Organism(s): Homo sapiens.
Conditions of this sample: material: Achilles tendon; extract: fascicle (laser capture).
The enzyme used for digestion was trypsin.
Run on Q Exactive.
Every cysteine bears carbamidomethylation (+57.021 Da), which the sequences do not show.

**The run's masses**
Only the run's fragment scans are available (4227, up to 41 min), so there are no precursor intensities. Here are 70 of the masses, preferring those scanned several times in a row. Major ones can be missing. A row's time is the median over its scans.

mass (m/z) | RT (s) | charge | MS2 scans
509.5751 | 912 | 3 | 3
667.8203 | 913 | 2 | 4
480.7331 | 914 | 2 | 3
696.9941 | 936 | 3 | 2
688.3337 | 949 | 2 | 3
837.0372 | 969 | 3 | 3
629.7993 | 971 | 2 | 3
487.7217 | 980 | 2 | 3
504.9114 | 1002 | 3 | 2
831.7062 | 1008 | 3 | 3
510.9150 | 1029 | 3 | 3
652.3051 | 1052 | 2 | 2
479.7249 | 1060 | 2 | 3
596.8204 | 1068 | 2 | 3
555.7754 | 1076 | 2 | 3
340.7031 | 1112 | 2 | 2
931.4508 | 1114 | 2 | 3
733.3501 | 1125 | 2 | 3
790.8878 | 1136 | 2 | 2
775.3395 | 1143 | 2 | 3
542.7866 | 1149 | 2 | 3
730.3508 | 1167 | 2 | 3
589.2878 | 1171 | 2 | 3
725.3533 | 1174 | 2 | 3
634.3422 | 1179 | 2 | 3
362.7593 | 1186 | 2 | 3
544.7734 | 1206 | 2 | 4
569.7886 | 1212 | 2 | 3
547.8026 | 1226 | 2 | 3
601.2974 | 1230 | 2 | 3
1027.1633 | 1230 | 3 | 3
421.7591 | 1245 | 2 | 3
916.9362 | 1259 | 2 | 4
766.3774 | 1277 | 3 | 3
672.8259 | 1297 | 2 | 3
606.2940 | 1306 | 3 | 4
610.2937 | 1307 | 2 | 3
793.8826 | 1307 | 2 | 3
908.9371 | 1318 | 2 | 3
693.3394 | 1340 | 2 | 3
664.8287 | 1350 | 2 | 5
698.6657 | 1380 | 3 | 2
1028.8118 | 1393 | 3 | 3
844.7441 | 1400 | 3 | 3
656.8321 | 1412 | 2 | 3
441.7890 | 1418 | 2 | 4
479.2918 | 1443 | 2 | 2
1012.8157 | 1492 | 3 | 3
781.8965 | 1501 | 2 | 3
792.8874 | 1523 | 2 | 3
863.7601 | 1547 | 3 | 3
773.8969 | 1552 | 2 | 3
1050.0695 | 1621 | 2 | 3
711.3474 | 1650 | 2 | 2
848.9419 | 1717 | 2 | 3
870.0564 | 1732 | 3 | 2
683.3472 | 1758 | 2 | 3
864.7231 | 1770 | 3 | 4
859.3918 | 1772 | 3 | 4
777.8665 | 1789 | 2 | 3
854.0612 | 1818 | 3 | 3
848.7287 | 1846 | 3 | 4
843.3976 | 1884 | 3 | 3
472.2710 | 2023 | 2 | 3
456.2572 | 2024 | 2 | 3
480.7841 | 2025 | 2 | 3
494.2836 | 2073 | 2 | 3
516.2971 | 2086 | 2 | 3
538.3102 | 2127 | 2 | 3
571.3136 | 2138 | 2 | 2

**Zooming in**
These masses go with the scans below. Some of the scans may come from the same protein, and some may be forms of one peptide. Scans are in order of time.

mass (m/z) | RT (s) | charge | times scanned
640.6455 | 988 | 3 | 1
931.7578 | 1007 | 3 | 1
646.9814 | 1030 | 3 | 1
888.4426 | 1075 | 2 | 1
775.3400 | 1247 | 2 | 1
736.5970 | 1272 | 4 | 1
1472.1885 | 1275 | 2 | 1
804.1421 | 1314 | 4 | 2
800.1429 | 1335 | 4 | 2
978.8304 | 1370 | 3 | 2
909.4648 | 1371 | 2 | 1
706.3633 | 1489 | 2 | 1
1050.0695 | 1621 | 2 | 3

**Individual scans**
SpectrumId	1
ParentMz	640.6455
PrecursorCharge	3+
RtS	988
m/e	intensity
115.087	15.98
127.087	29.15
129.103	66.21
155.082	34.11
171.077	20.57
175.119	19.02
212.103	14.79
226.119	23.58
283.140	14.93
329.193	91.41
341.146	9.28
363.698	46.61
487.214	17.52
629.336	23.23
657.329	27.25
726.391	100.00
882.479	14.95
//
Peptide matches: {"GDKGEPGGPGADGVPGKDGPR": "90%"}
Assigned peaks: {"175.12": "y1 +R", "329.19": "y3 +GP", "629.34": "y6 +GKD", "726.39": "y7 +P", "363.70": "y7^2+", "882.48": "y9 +GV", "487.21": "b5", "283.14": "b3-H2O", "341.15": "b4-NH3", "171.08": "b4-NH3^2+", "127.09": "internal PG-CO", "155.08": "internal PG", "212.10": "internal PGG", "226.12": "internal PGA"}

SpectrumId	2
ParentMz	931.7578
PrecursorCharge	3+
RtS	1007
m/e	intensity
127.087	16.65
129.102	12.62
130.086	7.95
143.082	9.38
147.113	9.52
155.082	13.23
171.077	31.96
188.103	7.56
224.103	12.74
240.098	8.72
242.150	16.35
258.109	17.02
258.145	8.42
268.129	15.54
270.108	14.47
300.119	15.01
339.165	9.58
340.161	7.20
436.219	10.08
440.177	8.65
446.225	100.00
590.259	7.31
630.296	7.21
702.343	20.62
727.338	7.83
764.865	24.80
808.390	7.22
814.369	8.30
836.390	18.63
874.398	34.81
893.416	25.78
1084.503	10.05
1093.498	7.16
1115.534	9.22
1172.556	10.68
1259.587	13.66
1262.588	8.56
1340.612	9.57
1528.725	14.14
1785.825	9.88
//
Peptide matches: {"DGPP[Oxidation]GPAGNTGAP[Oxidation]GSP[Oxidation]GVSGP[Oxidation]KGDAGQP[Oxidation]GEK": "40%", "anything else": "60%"}
Assigned peaks: {"147.11": "y1 +K", "446.23": "y4 +P[Oxidation]GE", "702.34": "y7 +AGQ", "874.40": "y9 +GD", "1115.53": "y11 +P[Oxidation]K", "1172.56": "y12 +G", "1259.59": "y13 +S", "630.30": "y13^2+", "1528.73": "y16 +P[Oxidation]GV", "764.87": "y16^2+", "808.39": "y17^2+ +S", "1785.83": "y19 +P[Oxidation]G", "893.42": "y19^2+", "1093.50": "y24^2+", "1262.59": "y28^2+", "270.11": "b3 +DGP", "440.18": "b5 +P[Oxidation]G", "129.10": "y1-H2O", "130.09": "y1-NH3", "258.15": "y2-H2O", "1084.50": "y24-H2O^2+", "590.26": "b7-H2O", "127.09": "internal GP-CO", "143.08": "internal P[Oxidation]G-CO", "155.08": "internal GP", "171.08": "internal P[Oxidation]G", "240.10": "internal P[Oxidation]GS-H2O", "242.15": "internal P[Oxidation]K", "258.11": "internal P[Oxidation]GS", "268.13": "internal GPP[Oxidation]", "300.12": "internal P[Oxidation]GE", "339.17": "internal P[Oxidation]GPA", "340.16": "internal PAGN", "436.22": "internal PP[Oxidation]GPA"}

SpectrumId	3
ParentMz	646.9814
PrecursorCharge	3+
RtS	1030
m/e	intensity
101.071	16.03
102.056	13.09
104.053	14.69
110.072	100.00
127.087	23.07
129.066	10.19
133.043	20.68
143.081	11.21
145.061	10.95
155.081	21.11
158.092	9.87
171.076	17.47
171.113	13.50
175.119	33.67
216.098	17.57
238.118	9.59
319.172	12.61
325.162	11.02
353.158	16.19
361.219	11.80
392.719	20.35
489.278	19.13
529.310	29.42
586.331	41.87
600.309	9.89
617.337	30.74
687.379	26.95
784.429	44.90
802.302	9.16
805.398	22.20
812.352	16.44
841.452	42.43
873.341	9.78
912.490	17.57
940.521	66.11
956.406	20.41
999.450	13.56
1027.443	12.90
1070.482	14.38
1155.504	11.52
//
Peptide matches: {"GERGP[Oxidation]P[Oxidation]GESGAAGPTGPIGSR": "70%", "anything else": "30%"}
Assigned peaks: {"175.12": "y1 +R", "319.17": "y3 +GS", "529.31": "y5 +PI", "586.33": "y6 +G", "687.38": "y7 +T", "784.43": "y8 +P", "392.72": "y8^2+", "841.45": "y9 +G", "912.49": "y10 +A", "812.35": "b8", "956.41": "b10 +SG", "1027.44": "b11 +A", "1155.50": "b13 +AG", "158.09": "y1-NH3", "325.16": "b3-H2O", "999.45": "a11", "101.07": "internal GA-CO", "127.09": "internal GP-CO", "129.07": "internal GA", "143.08": "internal AA", "145.06": "internal SG", "155.08": "internal GP", "171.08": "internal GP[Oxidation]", "171.11": "internal IG", "216.10": "internal SGA", "102.06": "E immonium"}

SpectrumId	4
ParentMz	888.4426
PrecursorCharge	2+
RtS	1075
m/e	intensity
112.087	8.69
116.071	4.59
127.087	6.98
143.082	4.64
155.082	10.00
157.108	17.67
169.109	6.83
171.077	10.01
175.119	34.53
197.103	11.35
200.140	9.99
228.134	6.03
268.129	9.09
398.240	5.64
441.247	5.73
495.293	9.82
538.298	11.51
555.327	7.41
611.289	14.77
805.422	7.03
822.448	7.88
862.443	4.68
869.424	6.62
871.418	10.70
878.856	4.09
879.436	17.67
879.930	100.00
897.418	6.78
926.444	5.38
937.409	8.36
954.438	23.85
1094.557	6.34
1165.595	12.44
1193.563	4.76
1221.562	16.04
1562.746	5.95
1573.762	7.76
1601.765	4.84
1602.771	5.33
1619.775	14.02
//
Peptide matches: {"RGPNGEAGSAGPP[Oxidation]GPP[Oxidation]GLR": "35%", "anything else": "65%"}
Assigned peaks: {"175.12": "y1 +R", "555.33": "y5", "822.45": "y8 +PP[Oxidation]G", "1094.56": "y12", "1165.60": "y13 +A", "1562.75": "y17", "1619.78": "y18 +G", "611.29": "b6", "897.42": "b10", "954.44": "b11 +G", "1221.56": "b14 +PP[Oxidation]G", "1601.77": "b18", "157.11": "y1-H2O", "441.25": "y4-NH3", "538.30": "y5-NH3", "805.42": "y8-NH3", "862.44": "y9-NH3", "197.10": "b2-NH3", "937.41": "b11-NH3", "869.42": "a10", "926.44": "a11", "1193.56": "a14", "1573.76": "a18", "879.44": "parent-H2O^2+", "879.93": "parent-NH3^2+", "127.09": "internal GP-CO", "143.08": "internal P[Oxidation]G-CO", "155.08": "internal GP", "171.08": "internal P[Oxidation]G", "268.13": "internal GPP[Oxidation]", "112.09": "R-NH3 immonium", "1602.77": "b18 iso1"}

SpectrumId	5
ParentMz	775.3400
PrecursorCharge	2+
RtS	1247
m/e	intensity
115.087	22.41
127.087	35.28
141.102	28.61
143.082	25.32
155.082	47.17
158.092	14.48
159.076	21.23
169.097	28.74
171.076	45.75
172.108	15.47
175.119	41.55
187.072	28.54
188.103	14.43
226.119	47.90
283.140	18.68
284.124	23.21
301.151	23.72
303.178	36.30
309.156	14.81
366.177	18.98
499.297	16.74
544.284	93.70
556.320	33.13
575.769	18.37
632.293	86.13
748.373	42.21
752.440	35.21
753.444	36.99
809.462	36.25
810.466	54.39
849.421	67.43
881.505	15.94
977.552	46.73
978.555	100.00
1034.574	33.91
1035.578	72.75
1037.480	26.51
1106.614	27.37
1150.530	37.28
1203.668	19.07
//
Peptide matches: {"GDGGP[Oxidation]P[Oxidation]GMTGFP[Oxidation]GAAGR": "75%", "anything else": "25%"}
Assigned peaks: {"175.12": "y1 +R", "303.18": "y3 +AG", "544.28": "y6 +P[Oxidation]GA", "748.37": "y8 +GF", "849.42": "y9 +T", "1037.48": "y11 +GM", "1150.53": "y12 +P[Oxidation]", "575.77": "y12^2+", "632.29": "y13^2+ +P[Oxidation]", "158.09": "y1-NH3", "366.18": "y8-NH3^2+", "284.12": "internal GP[Oxidation]P[Oxidation]"}

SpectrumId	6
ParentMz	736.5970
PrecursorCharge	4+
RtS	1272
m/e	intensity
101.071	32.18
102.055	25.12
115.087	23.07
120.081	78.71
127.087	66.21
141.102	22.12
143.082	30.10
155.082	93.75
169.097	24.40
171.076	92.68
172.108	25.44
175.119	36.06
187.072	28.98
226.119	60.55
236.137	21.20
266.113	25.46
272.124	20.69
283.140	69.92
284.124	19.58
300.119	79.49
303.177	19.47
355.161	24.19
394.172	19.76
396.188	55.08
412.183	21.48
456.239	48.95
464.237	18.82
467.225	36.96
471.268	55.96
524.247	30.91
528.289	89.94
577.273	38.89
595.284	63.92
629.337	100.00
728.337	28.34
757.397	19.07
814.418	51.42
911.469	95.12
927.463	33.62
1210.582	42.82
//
Peptide matches: {"GPP[Oxidation]GAAGAP[Oxidation]GPQGFQGPAGEP[Oxidation]GEPGQTGPAGAR": "25%", "anything else": "75%"}
Assigned peaks: {"175.12": "y1 +R", "303.18": "y3 +GA", "471.27": "y5 +PA", "236.14": "y5^2+", "528.29": "y6 +G", "629.34": "y7 +T", "757.40": "y8 +Q", "814.42": "y9 +G", "911.47": "y10 +P", "456.24": "y10^2+", "1210.58": "y13 +P[Oxidation]GE", "155.08": "b2 +GP", "396.19": "b5 +P[Oxidation]GA", "467.23": "b6 +A", "524.25": "b7 +G", "595.28": "b8 +A", "577.27": "b8-H2O", "127.09": "a2", "115.09": "internal AA-CO", "141.10": "internal PA-CO", "143.08": "internal AA", "169.10": "internal PA", "171.08": "internal P[Oxidation]G", "187.07": "internal GE", "226.12": "internal PQ", "266.11": "internal GEP-H2O", "283.14": "internal GPQ", "284.12": "internal GEP", "300.12": "internal GEP[Oxidation]", "355.16": "internal PAGE", "412.18": "internal EPGQ", "101.07": "Q immonium", "102.06": "E immonium", "120.08": "F immonium"}

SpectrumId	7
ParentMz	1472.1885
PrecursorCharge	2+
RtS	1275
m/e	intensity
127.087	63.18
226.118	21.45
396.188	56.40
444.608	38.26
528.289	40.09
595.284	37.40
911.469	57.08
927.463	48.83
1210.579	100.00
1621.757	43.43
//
Peptide matches: {"GPP[Oxidation]GAAGAP[Oxidation]GPQGFQGPAGEP[Oxidation]GEPGQTGPAGAR": "15%", "GPP[Oxidation]GAAGAP[Oxidation]GPQGFQGPAGEPGEP[Oxidation]GQTGPAGAR": "15%", "anything else": "70%"}
The fragments leave the site open.
Assigned peaks (top candidate): {"528.29": "y6", "911.47": "y10", "1210.58": "y13 +P[Oxidation]GE", "1621.76": "y18", "396.19": "b5", "595.28": "b8 +AGA", "127.09": "a2", "226.12": "internal PQ"}

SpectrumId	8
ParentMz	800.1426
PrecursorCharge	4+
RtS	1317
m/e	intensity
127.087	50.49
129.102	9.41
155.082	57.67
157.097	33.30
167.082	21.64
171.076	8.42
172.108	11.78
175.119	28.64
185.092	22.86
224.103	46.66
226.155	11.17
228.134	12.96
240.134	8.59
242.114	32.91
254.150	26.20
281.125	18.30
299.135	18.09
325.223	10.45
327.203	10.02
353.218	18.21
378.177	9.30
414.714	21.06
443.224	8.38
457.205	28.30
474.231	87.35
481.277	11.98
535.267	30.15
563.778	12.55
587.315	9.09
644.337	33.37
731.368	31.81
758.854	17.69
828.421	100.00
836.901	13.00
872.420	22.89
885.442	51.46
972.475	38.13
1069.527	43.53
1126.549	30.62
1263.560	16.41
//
Peptide matches: {"GPSGPP[Oxidation]GPDGNKGEPGVVGAVGTAGPSGPSGLP[Oxidation]GER": "30%", "anything else": "70%"}
Assigned peaks: {"175.12": "y1 +R", "474.23": "y4 +P[Oxidation]GE", "587.32": "y5 +L", "644.34": "y6 +G", "731.37": "y7 +S", "828.42": "y8 +P", "414.71": "y8^2+", "885.44": "y9 +G", "443.22": "y9^2+", "972.48": "y10 +S", "1069.53": "y11 +P", "535.27": "y11^2+", "1126.55": "y12 +G", "563.78": "y12^2+", "155.08": "b2 +GP", "242.11": "b3 +S", "299.14": "b4 +G", "1263.56": "b14", "758.85": "b17^2+ +PGV", "836.90": "b19^2+ +VG", "872.42": "b20^2+ +A", "457.21": "y4-NH3", "224.10": "b3-H2O", "281.13": "b4-H2O", "378.18": "b5-H2O", "127.09": "a2", "129.10": "internal GV-CO", "157.10": "internal GV", "167.08": "internal PS-H2O", "171.08": "internal P[Oxidation]G", "185.09": "internal PS", "228.13": "internal VGA", "254.15": "internal PGV", "327.20": "internal VVGA", "353.22": "internal PGVV", "481.28": "internal PGVVGA"}

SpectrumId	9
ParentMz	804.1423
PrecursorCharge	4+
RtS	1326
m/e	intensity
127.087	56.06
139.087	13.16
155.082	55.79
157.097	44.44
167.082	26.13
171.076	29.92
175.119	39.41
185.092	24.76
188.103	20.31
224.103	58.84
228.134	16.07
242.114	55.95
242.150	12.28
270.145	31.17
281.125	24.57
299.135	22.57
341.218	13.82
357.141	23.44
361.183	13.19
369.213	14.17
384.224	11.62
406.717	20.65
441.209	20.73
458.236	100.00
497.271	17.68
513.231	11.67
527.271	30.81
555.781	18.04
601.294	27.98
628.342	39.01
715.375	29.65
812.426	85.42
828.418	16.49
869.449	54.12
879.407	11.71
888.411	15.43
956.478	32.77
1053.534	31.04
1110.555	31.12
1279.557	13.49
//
Peptide matches: {"GPSGP[Oxidation]P[Oxidation]GPDGNKGEP[Oxidation]GVVGAVGTAGPSGPSGLPGER": "15%", "GPSGPP[Oxidation]GP[Oxidation]DGNKGEP[Oxidation]GVVGAVGTAGPSGPSGLPGER": "15%", "anything else": "70%"}
The fragments leave the site open.
Assigned peaks (top candidate): {"175.12": "y1 +R", "361.18": "y3 +GE", "458.24": "y4 +P", "628.34": "y6 +GL", "715.38": "y7 +S", "812.43": "y8 +P", "406.72": "y8^2+", "869.45": "y9 +G", "956.48": "y10 +S", "1053.53": "y11 +P", "527.27": "y11^2+", "1110.56": "y12 +G", "555.78": "y12^2+", "155.08": "b2 +GP", "242.11": "b3 +S", "299.14": "b4 +G", "1279.56": "b14", "888.41": "b20^2+", "441.21": "y4-NH3", "224.10": "b3-H2O", "281.13": "b4-H2O", "879.41": "b20-H2O^2+", "127.09": "a2", "157.10": "internal GV", "167.08": "internal PS-H2O", "171.08": "internal GP[Oxidation]", "185.09": "internal PS", "228.13": "internal VGA", "270.15": "internal P[Oxidation]GV", "357.14": "internal GEP[Oxidation]G", "369.21": "internal P[Oxidation]GVV", "497.27": "internal P[Oxidation]GVVGA"}

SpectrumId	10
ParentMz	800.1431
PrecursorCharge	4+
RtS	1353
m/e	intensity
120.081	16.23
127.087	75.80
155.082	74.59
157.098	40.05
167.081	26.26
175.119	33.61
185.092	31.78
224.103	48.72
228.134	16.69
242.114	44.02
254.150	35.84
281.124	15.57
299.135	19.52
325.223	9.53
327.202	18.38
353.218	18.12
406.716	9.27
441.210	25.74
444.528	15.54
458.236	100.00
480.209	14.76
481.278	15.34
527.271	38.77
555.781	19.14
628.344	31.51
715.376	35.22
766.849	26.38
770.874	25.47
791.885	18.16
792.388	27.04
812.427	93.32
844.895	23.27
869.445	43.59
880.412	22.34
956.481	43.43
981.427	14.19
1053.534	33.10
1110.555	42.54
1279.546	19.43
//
Peptide matches: {"GPSGPP[Oxidation]GPDGNKGEP[Oxidation]GVVGAVGTAGPSGPSGLPGER": "20%", "GPSGP[Oxidation]P[Oxidation]GPDGNKGEPGVVGAVGTAGPSGPSGLPGER": "10%", "GPSGPP[Oxidation]GP[Oxidation]DGNKGEPGVVGAVGTAGPSGPSGLPGER": "10%", "anything else": "60%"}
The fragments leave the site open.
Assigned peaks (top candidate): {"175.12": "y1 +R", "458.24": "y4 +PGE", "628.34": "y6 +GL", "715.38": "y7 +S", "812.43": "y8 +P", "406.72": "y8^2+", "869.45": "y9 +G", "956.48": "y10 +S", "1053.53": "y11 +P", "527.27": "y11^2+", "1110.56": "y12 +G", "555.78": "y12^2+", "155.08": "b2 +GP", "242.11": "b3 +S", "299.14": "b4 +G", "766.85": "b17^2+", "844.90": "b19^2+ +VG", "880.41": "b20^2+ +A", "441.21": "y4-NH3", "224.10": "b3-H2O", "281.12": "b4-H2O", "127.09": "a2", "157.10": "internal GV", "167.08": "internal PS-H2O", "185.09": "internal PS", "228.13": "internal VGA", "327.20": "internal VVGA", "480.21": "internal PP[Oxidation]GPD"}

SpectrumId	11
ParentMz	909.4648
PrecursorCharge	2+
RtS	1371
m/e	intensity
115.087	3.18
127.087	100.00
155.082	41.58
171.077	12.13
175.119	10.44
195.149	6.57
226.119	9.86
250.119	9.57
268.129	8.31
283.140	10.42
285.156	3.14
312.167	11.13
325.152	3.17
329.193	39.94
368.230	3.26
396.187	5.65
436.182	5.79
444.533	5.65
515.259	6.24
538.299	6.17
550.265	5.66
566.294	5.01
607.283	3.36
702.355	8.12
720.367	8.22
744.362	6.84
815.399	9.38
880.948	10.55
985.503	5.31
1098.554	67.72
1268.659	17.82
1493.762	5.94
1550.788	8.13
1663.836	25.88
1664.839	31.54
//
Peptide matches: {"GPP[Oxidation]GPQGLP[Oxidation]GLAGTAGEPGR": "75%", "anything else": "25%"}
Assigned peaks: {"175.12": "y1 +R", "329.19": "y3 +PG", "515.26": "y5 +GE", "744.36": "y8 +GTA", "815.40": "y9 +A", "985.50": "y11 +GL", "1098.55": "y12 +P[Oxidation]", "1268.66": "y14 +GL", "1493.76": "y16 +PQ", "1550.79": "y17 +G", "1663.84": "y18 +P[Oxidation]", "880.95": "y19^2+ +P", "155.08": "b2 +GP", "268.13": "b3 +P[Oxidation]", "325.15": "b4 +G", "550.27": "b6 +PQ", "607.28": "b7 +G", "720.37": "b8 +L", "312.17": "y3-NH3", "250.12": "b3-H2O", "702.36": "b8-H2O", "127.09": "a2", "171.08": "internal P[Oxidation]G", "226.12": "internal PQ", "283.14": "internal GPQ", "396.19": "internal P[Oxidation]GPQ", "566.29": "internal P[Oxidation]GPQGL", "1664.84": "y18 iso1"}

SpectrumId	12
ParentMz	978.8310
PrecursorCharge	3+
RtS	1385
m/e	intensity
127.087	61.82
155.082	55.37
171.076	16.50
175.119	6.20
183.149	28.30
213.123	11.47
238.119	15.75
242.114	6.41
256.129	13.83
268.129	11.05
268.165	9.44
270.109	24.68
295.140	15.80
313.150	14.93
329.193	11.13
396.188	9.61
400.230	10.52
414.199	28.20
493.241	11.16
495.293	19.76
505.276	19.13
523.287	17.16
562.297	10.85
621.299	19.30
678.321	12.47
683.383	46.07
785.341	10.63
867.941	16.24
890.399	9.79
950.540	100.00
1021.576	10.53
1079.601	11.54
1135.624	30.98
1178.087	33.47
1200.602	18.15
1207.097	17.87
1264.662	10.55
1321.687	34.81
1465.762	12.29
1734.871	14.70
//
Peptide matches: {"GPTGPIGPP[Oxidation]GPAGQP[Oxidation]GDKGEGGAPGLP[Oxidation]GIAGPR": "35%", "anything else": "65%"}
Assigned peaks: {"175.12": "y1 +R", "329.19": "y3 +GP", "400.23": "y4 +A", "683.38": "y7 +P[Oxidation]GI", "950.54": "y10 +PGL", "1021.58": "y11 +A", "1135.62": "y13 +GG", "1264.66": "y14 +E", "1321.69": "y15 +G", "1734.87": "y19", "867.94": "y19^2+", "1178.09": "y26^2+", "155.08": "b2 +GP", "256.13": "b3 +T", "313.15": "b4 +G", "523.29": "b6 +PI", "1200.60": "b14", "238.12": "b3-H2O", "295.14": "b4-H2O", "505.28": "b6-H2O", "562.30": "b7-H2O", "127.09": "a2", "495.29": "a6", "171.08": "internal P[Oxidation]G", "242.11": "internal QP[Oxidation]", "268.13": "internal GPP[Oxidation]", "268.17": "internal GPI", "396.19": "internal P[Oxidation]GPAG", "414.20": "internal P[Oxidation]GDK", "493.24": "internal PP[Oxidation]GPAG"}

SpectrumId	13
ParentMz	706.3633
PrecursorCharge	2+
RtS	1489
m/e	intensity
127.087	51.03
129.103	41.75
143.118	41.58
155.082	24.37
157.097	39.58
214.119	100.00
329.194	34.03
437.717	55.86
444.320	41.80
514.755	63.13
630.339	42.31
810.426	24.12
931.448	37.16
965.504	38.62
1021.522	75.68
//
Peptide matches: {"GVGLGPGPM[Oxidation]GLMGPR": "40%", "GVGLGPGP[Oxidation]MGLMGPR": "25%", "GVGLGP[Oxidation]GPMGLMGPR": "5%", "anything else": "30%"}
The fragments leave the site open.
Assigned peaks (top candidate): {"329.19": "y3 +GPR", "630.34": "y6 +GLM", "437.72": "y8^2+ +PM[Oxidation]", "931.45": "y9 +G", "514.76": "y10^2+ +P", "157.10": "b2 +GV", "214.12": "b3 +G", "810.43": "y8-CH4SO", "1021.52": "y11-CH4SO", "129.10": "a2", "127.09": "internal GP-CO", "155.08": "internal GP"}

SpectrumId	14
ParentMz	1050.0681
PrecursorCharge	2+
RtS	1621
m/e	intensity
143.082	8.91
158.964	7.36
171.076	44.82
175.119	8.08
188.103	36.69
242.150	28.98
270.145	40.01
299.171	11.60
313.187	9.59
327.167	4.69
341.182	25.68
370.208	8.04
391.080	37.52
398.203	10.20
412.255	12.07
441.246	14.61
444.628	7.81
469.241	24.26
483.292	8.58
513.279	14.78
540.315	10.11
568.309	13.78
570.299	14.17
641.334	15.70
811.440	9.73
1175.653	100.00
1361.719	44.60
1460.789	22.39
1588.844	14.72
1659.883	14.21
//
Peptide matches: {"GLP[Oxidation]GVAGAVGEPGPLGIAGPP[Oxidation]GAR": "70%", "anything else": "30%"}
Assigned peaks: {"175.12": "y1 +R", "513.28": "y5", "570.30": "y6 +G", "641.33": "y7 +A", "811.44": "y9 +GI", "1175.65": "y13", "1361.72": "y15 +GE", "1460.79": "y16 +V", "1588.84": "y18 +GA", "1659.88": "y19 +A", "341.18": "b4", "568.31": "b7 +VAG", "313.19": "a4", "540.32": "a7", "143.08": "internal P[Oxidation]G-CO", "171.08": "internal P[Oxidation]G", "242.15": "internal GIA", "270.15": "internal P[Oxidation]GV", "299.17": "internal VAGA", "398.20": "internal P[Oxidation]GVAG", "469.24": "internal P[Oxidation]GVAGA"}

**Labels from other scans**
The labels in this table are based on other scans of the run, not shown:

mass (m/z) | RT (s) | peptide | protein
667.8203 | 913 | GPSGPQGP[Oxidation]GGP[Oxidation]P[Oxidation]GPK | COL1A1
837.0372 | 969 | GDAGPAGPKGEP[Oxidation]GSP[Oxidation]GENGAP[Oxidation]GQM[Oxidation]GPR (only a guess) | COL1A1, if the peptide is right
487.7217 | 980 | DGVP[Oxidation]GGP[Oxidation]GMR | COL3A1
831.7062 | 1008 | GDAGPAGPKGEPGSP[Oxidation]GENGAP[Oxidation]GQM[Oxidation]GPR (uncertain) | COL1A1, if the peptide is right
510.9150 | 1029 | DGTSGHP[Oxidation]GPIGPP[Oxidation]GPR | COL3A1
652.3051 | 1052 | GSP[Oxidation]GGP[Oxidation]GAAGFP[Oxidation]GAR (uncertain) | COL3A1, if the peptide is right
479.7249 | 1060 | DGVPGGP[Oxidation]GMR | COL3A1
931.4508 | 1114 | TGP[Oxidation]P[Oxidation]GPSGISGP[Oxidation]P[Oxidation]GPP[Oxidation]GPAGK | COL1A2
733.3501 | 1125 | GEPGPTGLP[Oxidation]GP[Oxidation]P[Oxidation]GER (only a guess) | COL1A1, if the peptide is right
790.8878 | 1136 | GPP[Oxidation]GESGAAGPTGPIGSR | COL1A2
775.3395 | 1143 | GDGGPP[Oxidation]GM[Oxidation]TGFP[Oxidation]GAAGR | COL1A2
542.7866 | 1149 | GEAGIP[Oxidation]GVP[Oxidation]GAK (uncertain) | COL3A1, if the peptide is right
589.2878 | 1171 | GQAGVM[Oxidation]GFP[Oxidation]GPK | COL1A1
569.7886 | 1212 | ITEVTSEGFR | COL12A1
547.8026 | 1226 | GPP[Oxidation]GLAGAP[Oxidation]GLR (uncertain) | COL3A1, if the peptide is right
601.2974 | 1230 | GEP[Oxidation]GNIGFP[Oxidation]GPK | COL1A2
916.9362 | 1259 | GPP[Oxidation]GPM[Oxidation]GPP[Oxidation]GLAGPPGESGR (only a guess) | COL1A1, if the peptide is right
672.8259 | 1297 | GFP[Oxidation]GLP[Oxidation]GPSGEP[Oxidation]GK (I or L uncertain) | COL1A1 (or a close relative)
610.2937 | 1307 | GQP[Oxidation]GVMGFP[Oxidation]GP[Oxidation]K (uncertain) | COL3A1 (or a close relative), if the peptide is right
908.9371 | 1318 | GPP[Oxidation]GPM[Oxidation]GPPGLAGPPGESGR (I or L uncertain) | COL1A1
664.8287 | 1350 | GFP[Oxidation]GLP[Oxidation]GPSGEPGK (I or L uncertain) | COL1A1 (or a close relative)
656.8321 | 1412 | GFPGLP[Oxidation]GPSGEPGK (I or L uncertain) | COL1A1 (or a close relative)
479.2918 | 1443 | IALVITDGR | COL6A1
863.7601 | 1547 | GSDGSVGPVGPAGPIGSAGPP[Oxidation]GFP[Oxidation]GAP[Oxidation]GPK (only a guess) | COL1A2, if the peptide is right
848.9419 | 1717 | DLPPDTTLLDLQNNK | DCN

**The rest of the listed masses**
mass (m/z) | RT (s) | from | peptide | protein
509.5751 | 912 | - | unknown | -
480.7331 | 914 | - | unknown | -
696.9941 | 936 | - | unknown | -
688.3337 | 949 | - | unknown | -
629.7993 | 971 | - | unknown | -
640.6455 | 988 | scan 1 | GDKGEPGGPGADGVPGKDGPR | COL3A1
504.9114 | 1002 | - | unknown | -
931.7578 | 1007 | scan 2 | DGPP[Oxidation]GPAGNTGAP[Oxidation]GSP[Oxidation]GVSGP[Oxidation]KGDAGQP[Oxidation]GEK (only a guess) | COL3A1, if the peptide is right
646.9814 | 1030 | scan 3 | GERGP[Oxidation]P[Oxidation]GESGAAGPTGPIGSR (uncertain) | COL1A2, if the peptide is right
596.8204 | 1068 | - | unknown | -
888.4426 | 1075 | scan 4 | RGPNGEAGSAGPP[Oxidation]GPP[Oxidation]GLR (only a guess) | COL1A2, if the peptide is right
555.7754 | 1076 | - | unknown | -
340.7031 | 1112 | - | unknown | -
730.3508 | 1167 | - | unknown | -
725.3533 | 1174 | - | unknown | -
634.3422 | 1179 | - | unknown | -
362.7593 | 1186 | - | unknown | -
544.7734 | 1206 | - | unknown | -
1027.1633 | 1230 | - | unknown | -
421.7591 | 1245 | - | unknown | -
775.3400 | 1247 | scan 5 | GDGGP[Oxidation]P[Oxidation]GMTGFP[Oxidation]GAAGR (uncertain) | COL1A2, if the peptide is right
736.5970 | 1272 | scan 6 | GPP[Oxidation]GAAGAP[Oxidation]GPQGFQGPAGEP[Oxidation]GEPGQTGPAGAR (only a guess) | COL1A2, if the peptide is right
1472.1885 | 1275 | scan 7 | GPP[Oxidation]GAAGAP[Oxidation]GPQGFQGPAGEP[Oxidation]GEPGQTGPAGAR (only a guess) | COL1A2, if the peptide is right
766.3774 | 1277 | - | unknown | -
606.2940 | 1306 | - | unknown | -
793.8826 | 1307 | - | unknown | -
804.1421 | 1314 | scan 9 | GPSGP[Oxidation]P[Oxidation]GPDGNKGEP[Oxidation]GVVGAVGTAGPSGPSGLPGER (only a guess) | COL1A2, if the peptide is right
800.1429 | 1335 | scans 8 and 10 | GPSGPP[Oxidation]GPDGNKGEPGVVGAVGTAGPSGPSGLP[Oxidation]GER (only a guess) | COL1A2, if the peptide is right
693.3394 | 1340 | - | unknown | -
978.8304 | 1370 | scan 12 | GPTGPIGPP[Oxidation]GPAGQP[Oxidation]GDKGEGGAPGLP[Oxidation]GIAGPR (only a guess) | COL3A1, if the peptide is right
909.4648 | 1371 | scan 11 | GPP[Oxidation]GPQGLP[Oxidation]GLAGTAGEPGR (uncertain) | COL3A1, if the peptide is right
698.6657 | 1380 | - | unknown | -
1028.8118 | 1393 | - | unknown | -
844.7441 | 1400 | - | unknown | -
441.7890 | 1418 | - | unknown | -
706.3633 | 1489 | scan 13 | GVGLGPGPM[Oxidation]GLMGPR (only a guess) | COL1A2, if the peptide is right
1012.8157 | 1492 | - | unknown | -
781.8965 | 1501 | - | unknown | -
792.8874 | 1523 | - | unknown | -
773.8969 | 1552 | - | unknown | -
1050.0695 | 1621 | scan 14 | GLP[Oxidation]GVAGAVGEPGPLGIAGPP[Oxidation]GAR (uncertain) | COL1A2, if the peptide is right
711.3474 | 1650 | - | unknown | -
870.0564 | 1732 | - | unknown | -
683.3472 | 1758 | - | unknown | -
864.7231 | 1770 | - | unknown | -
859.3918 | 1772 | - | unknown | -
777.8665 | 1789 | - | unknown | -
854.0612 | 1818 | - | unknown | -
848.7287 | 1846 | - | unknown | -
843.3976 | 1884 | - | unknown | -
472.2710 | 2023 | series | likely an ethoxylated polymer, one of a series 44.026 Da apart in neutral mass | -
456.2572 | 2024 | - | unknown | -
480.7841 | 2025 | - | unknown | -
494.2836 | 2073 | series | likely an ethoxylated polymer, one of a series 44.026 Da apart in neutral mass | -
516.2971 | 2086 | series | likely an ethoxylated polymer, one of a series 44.026 Da apart in neutral mass | -
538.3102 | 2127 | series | likely an ethoxylated polymer, one of a series 44.026 Da apart in neutral mass | -
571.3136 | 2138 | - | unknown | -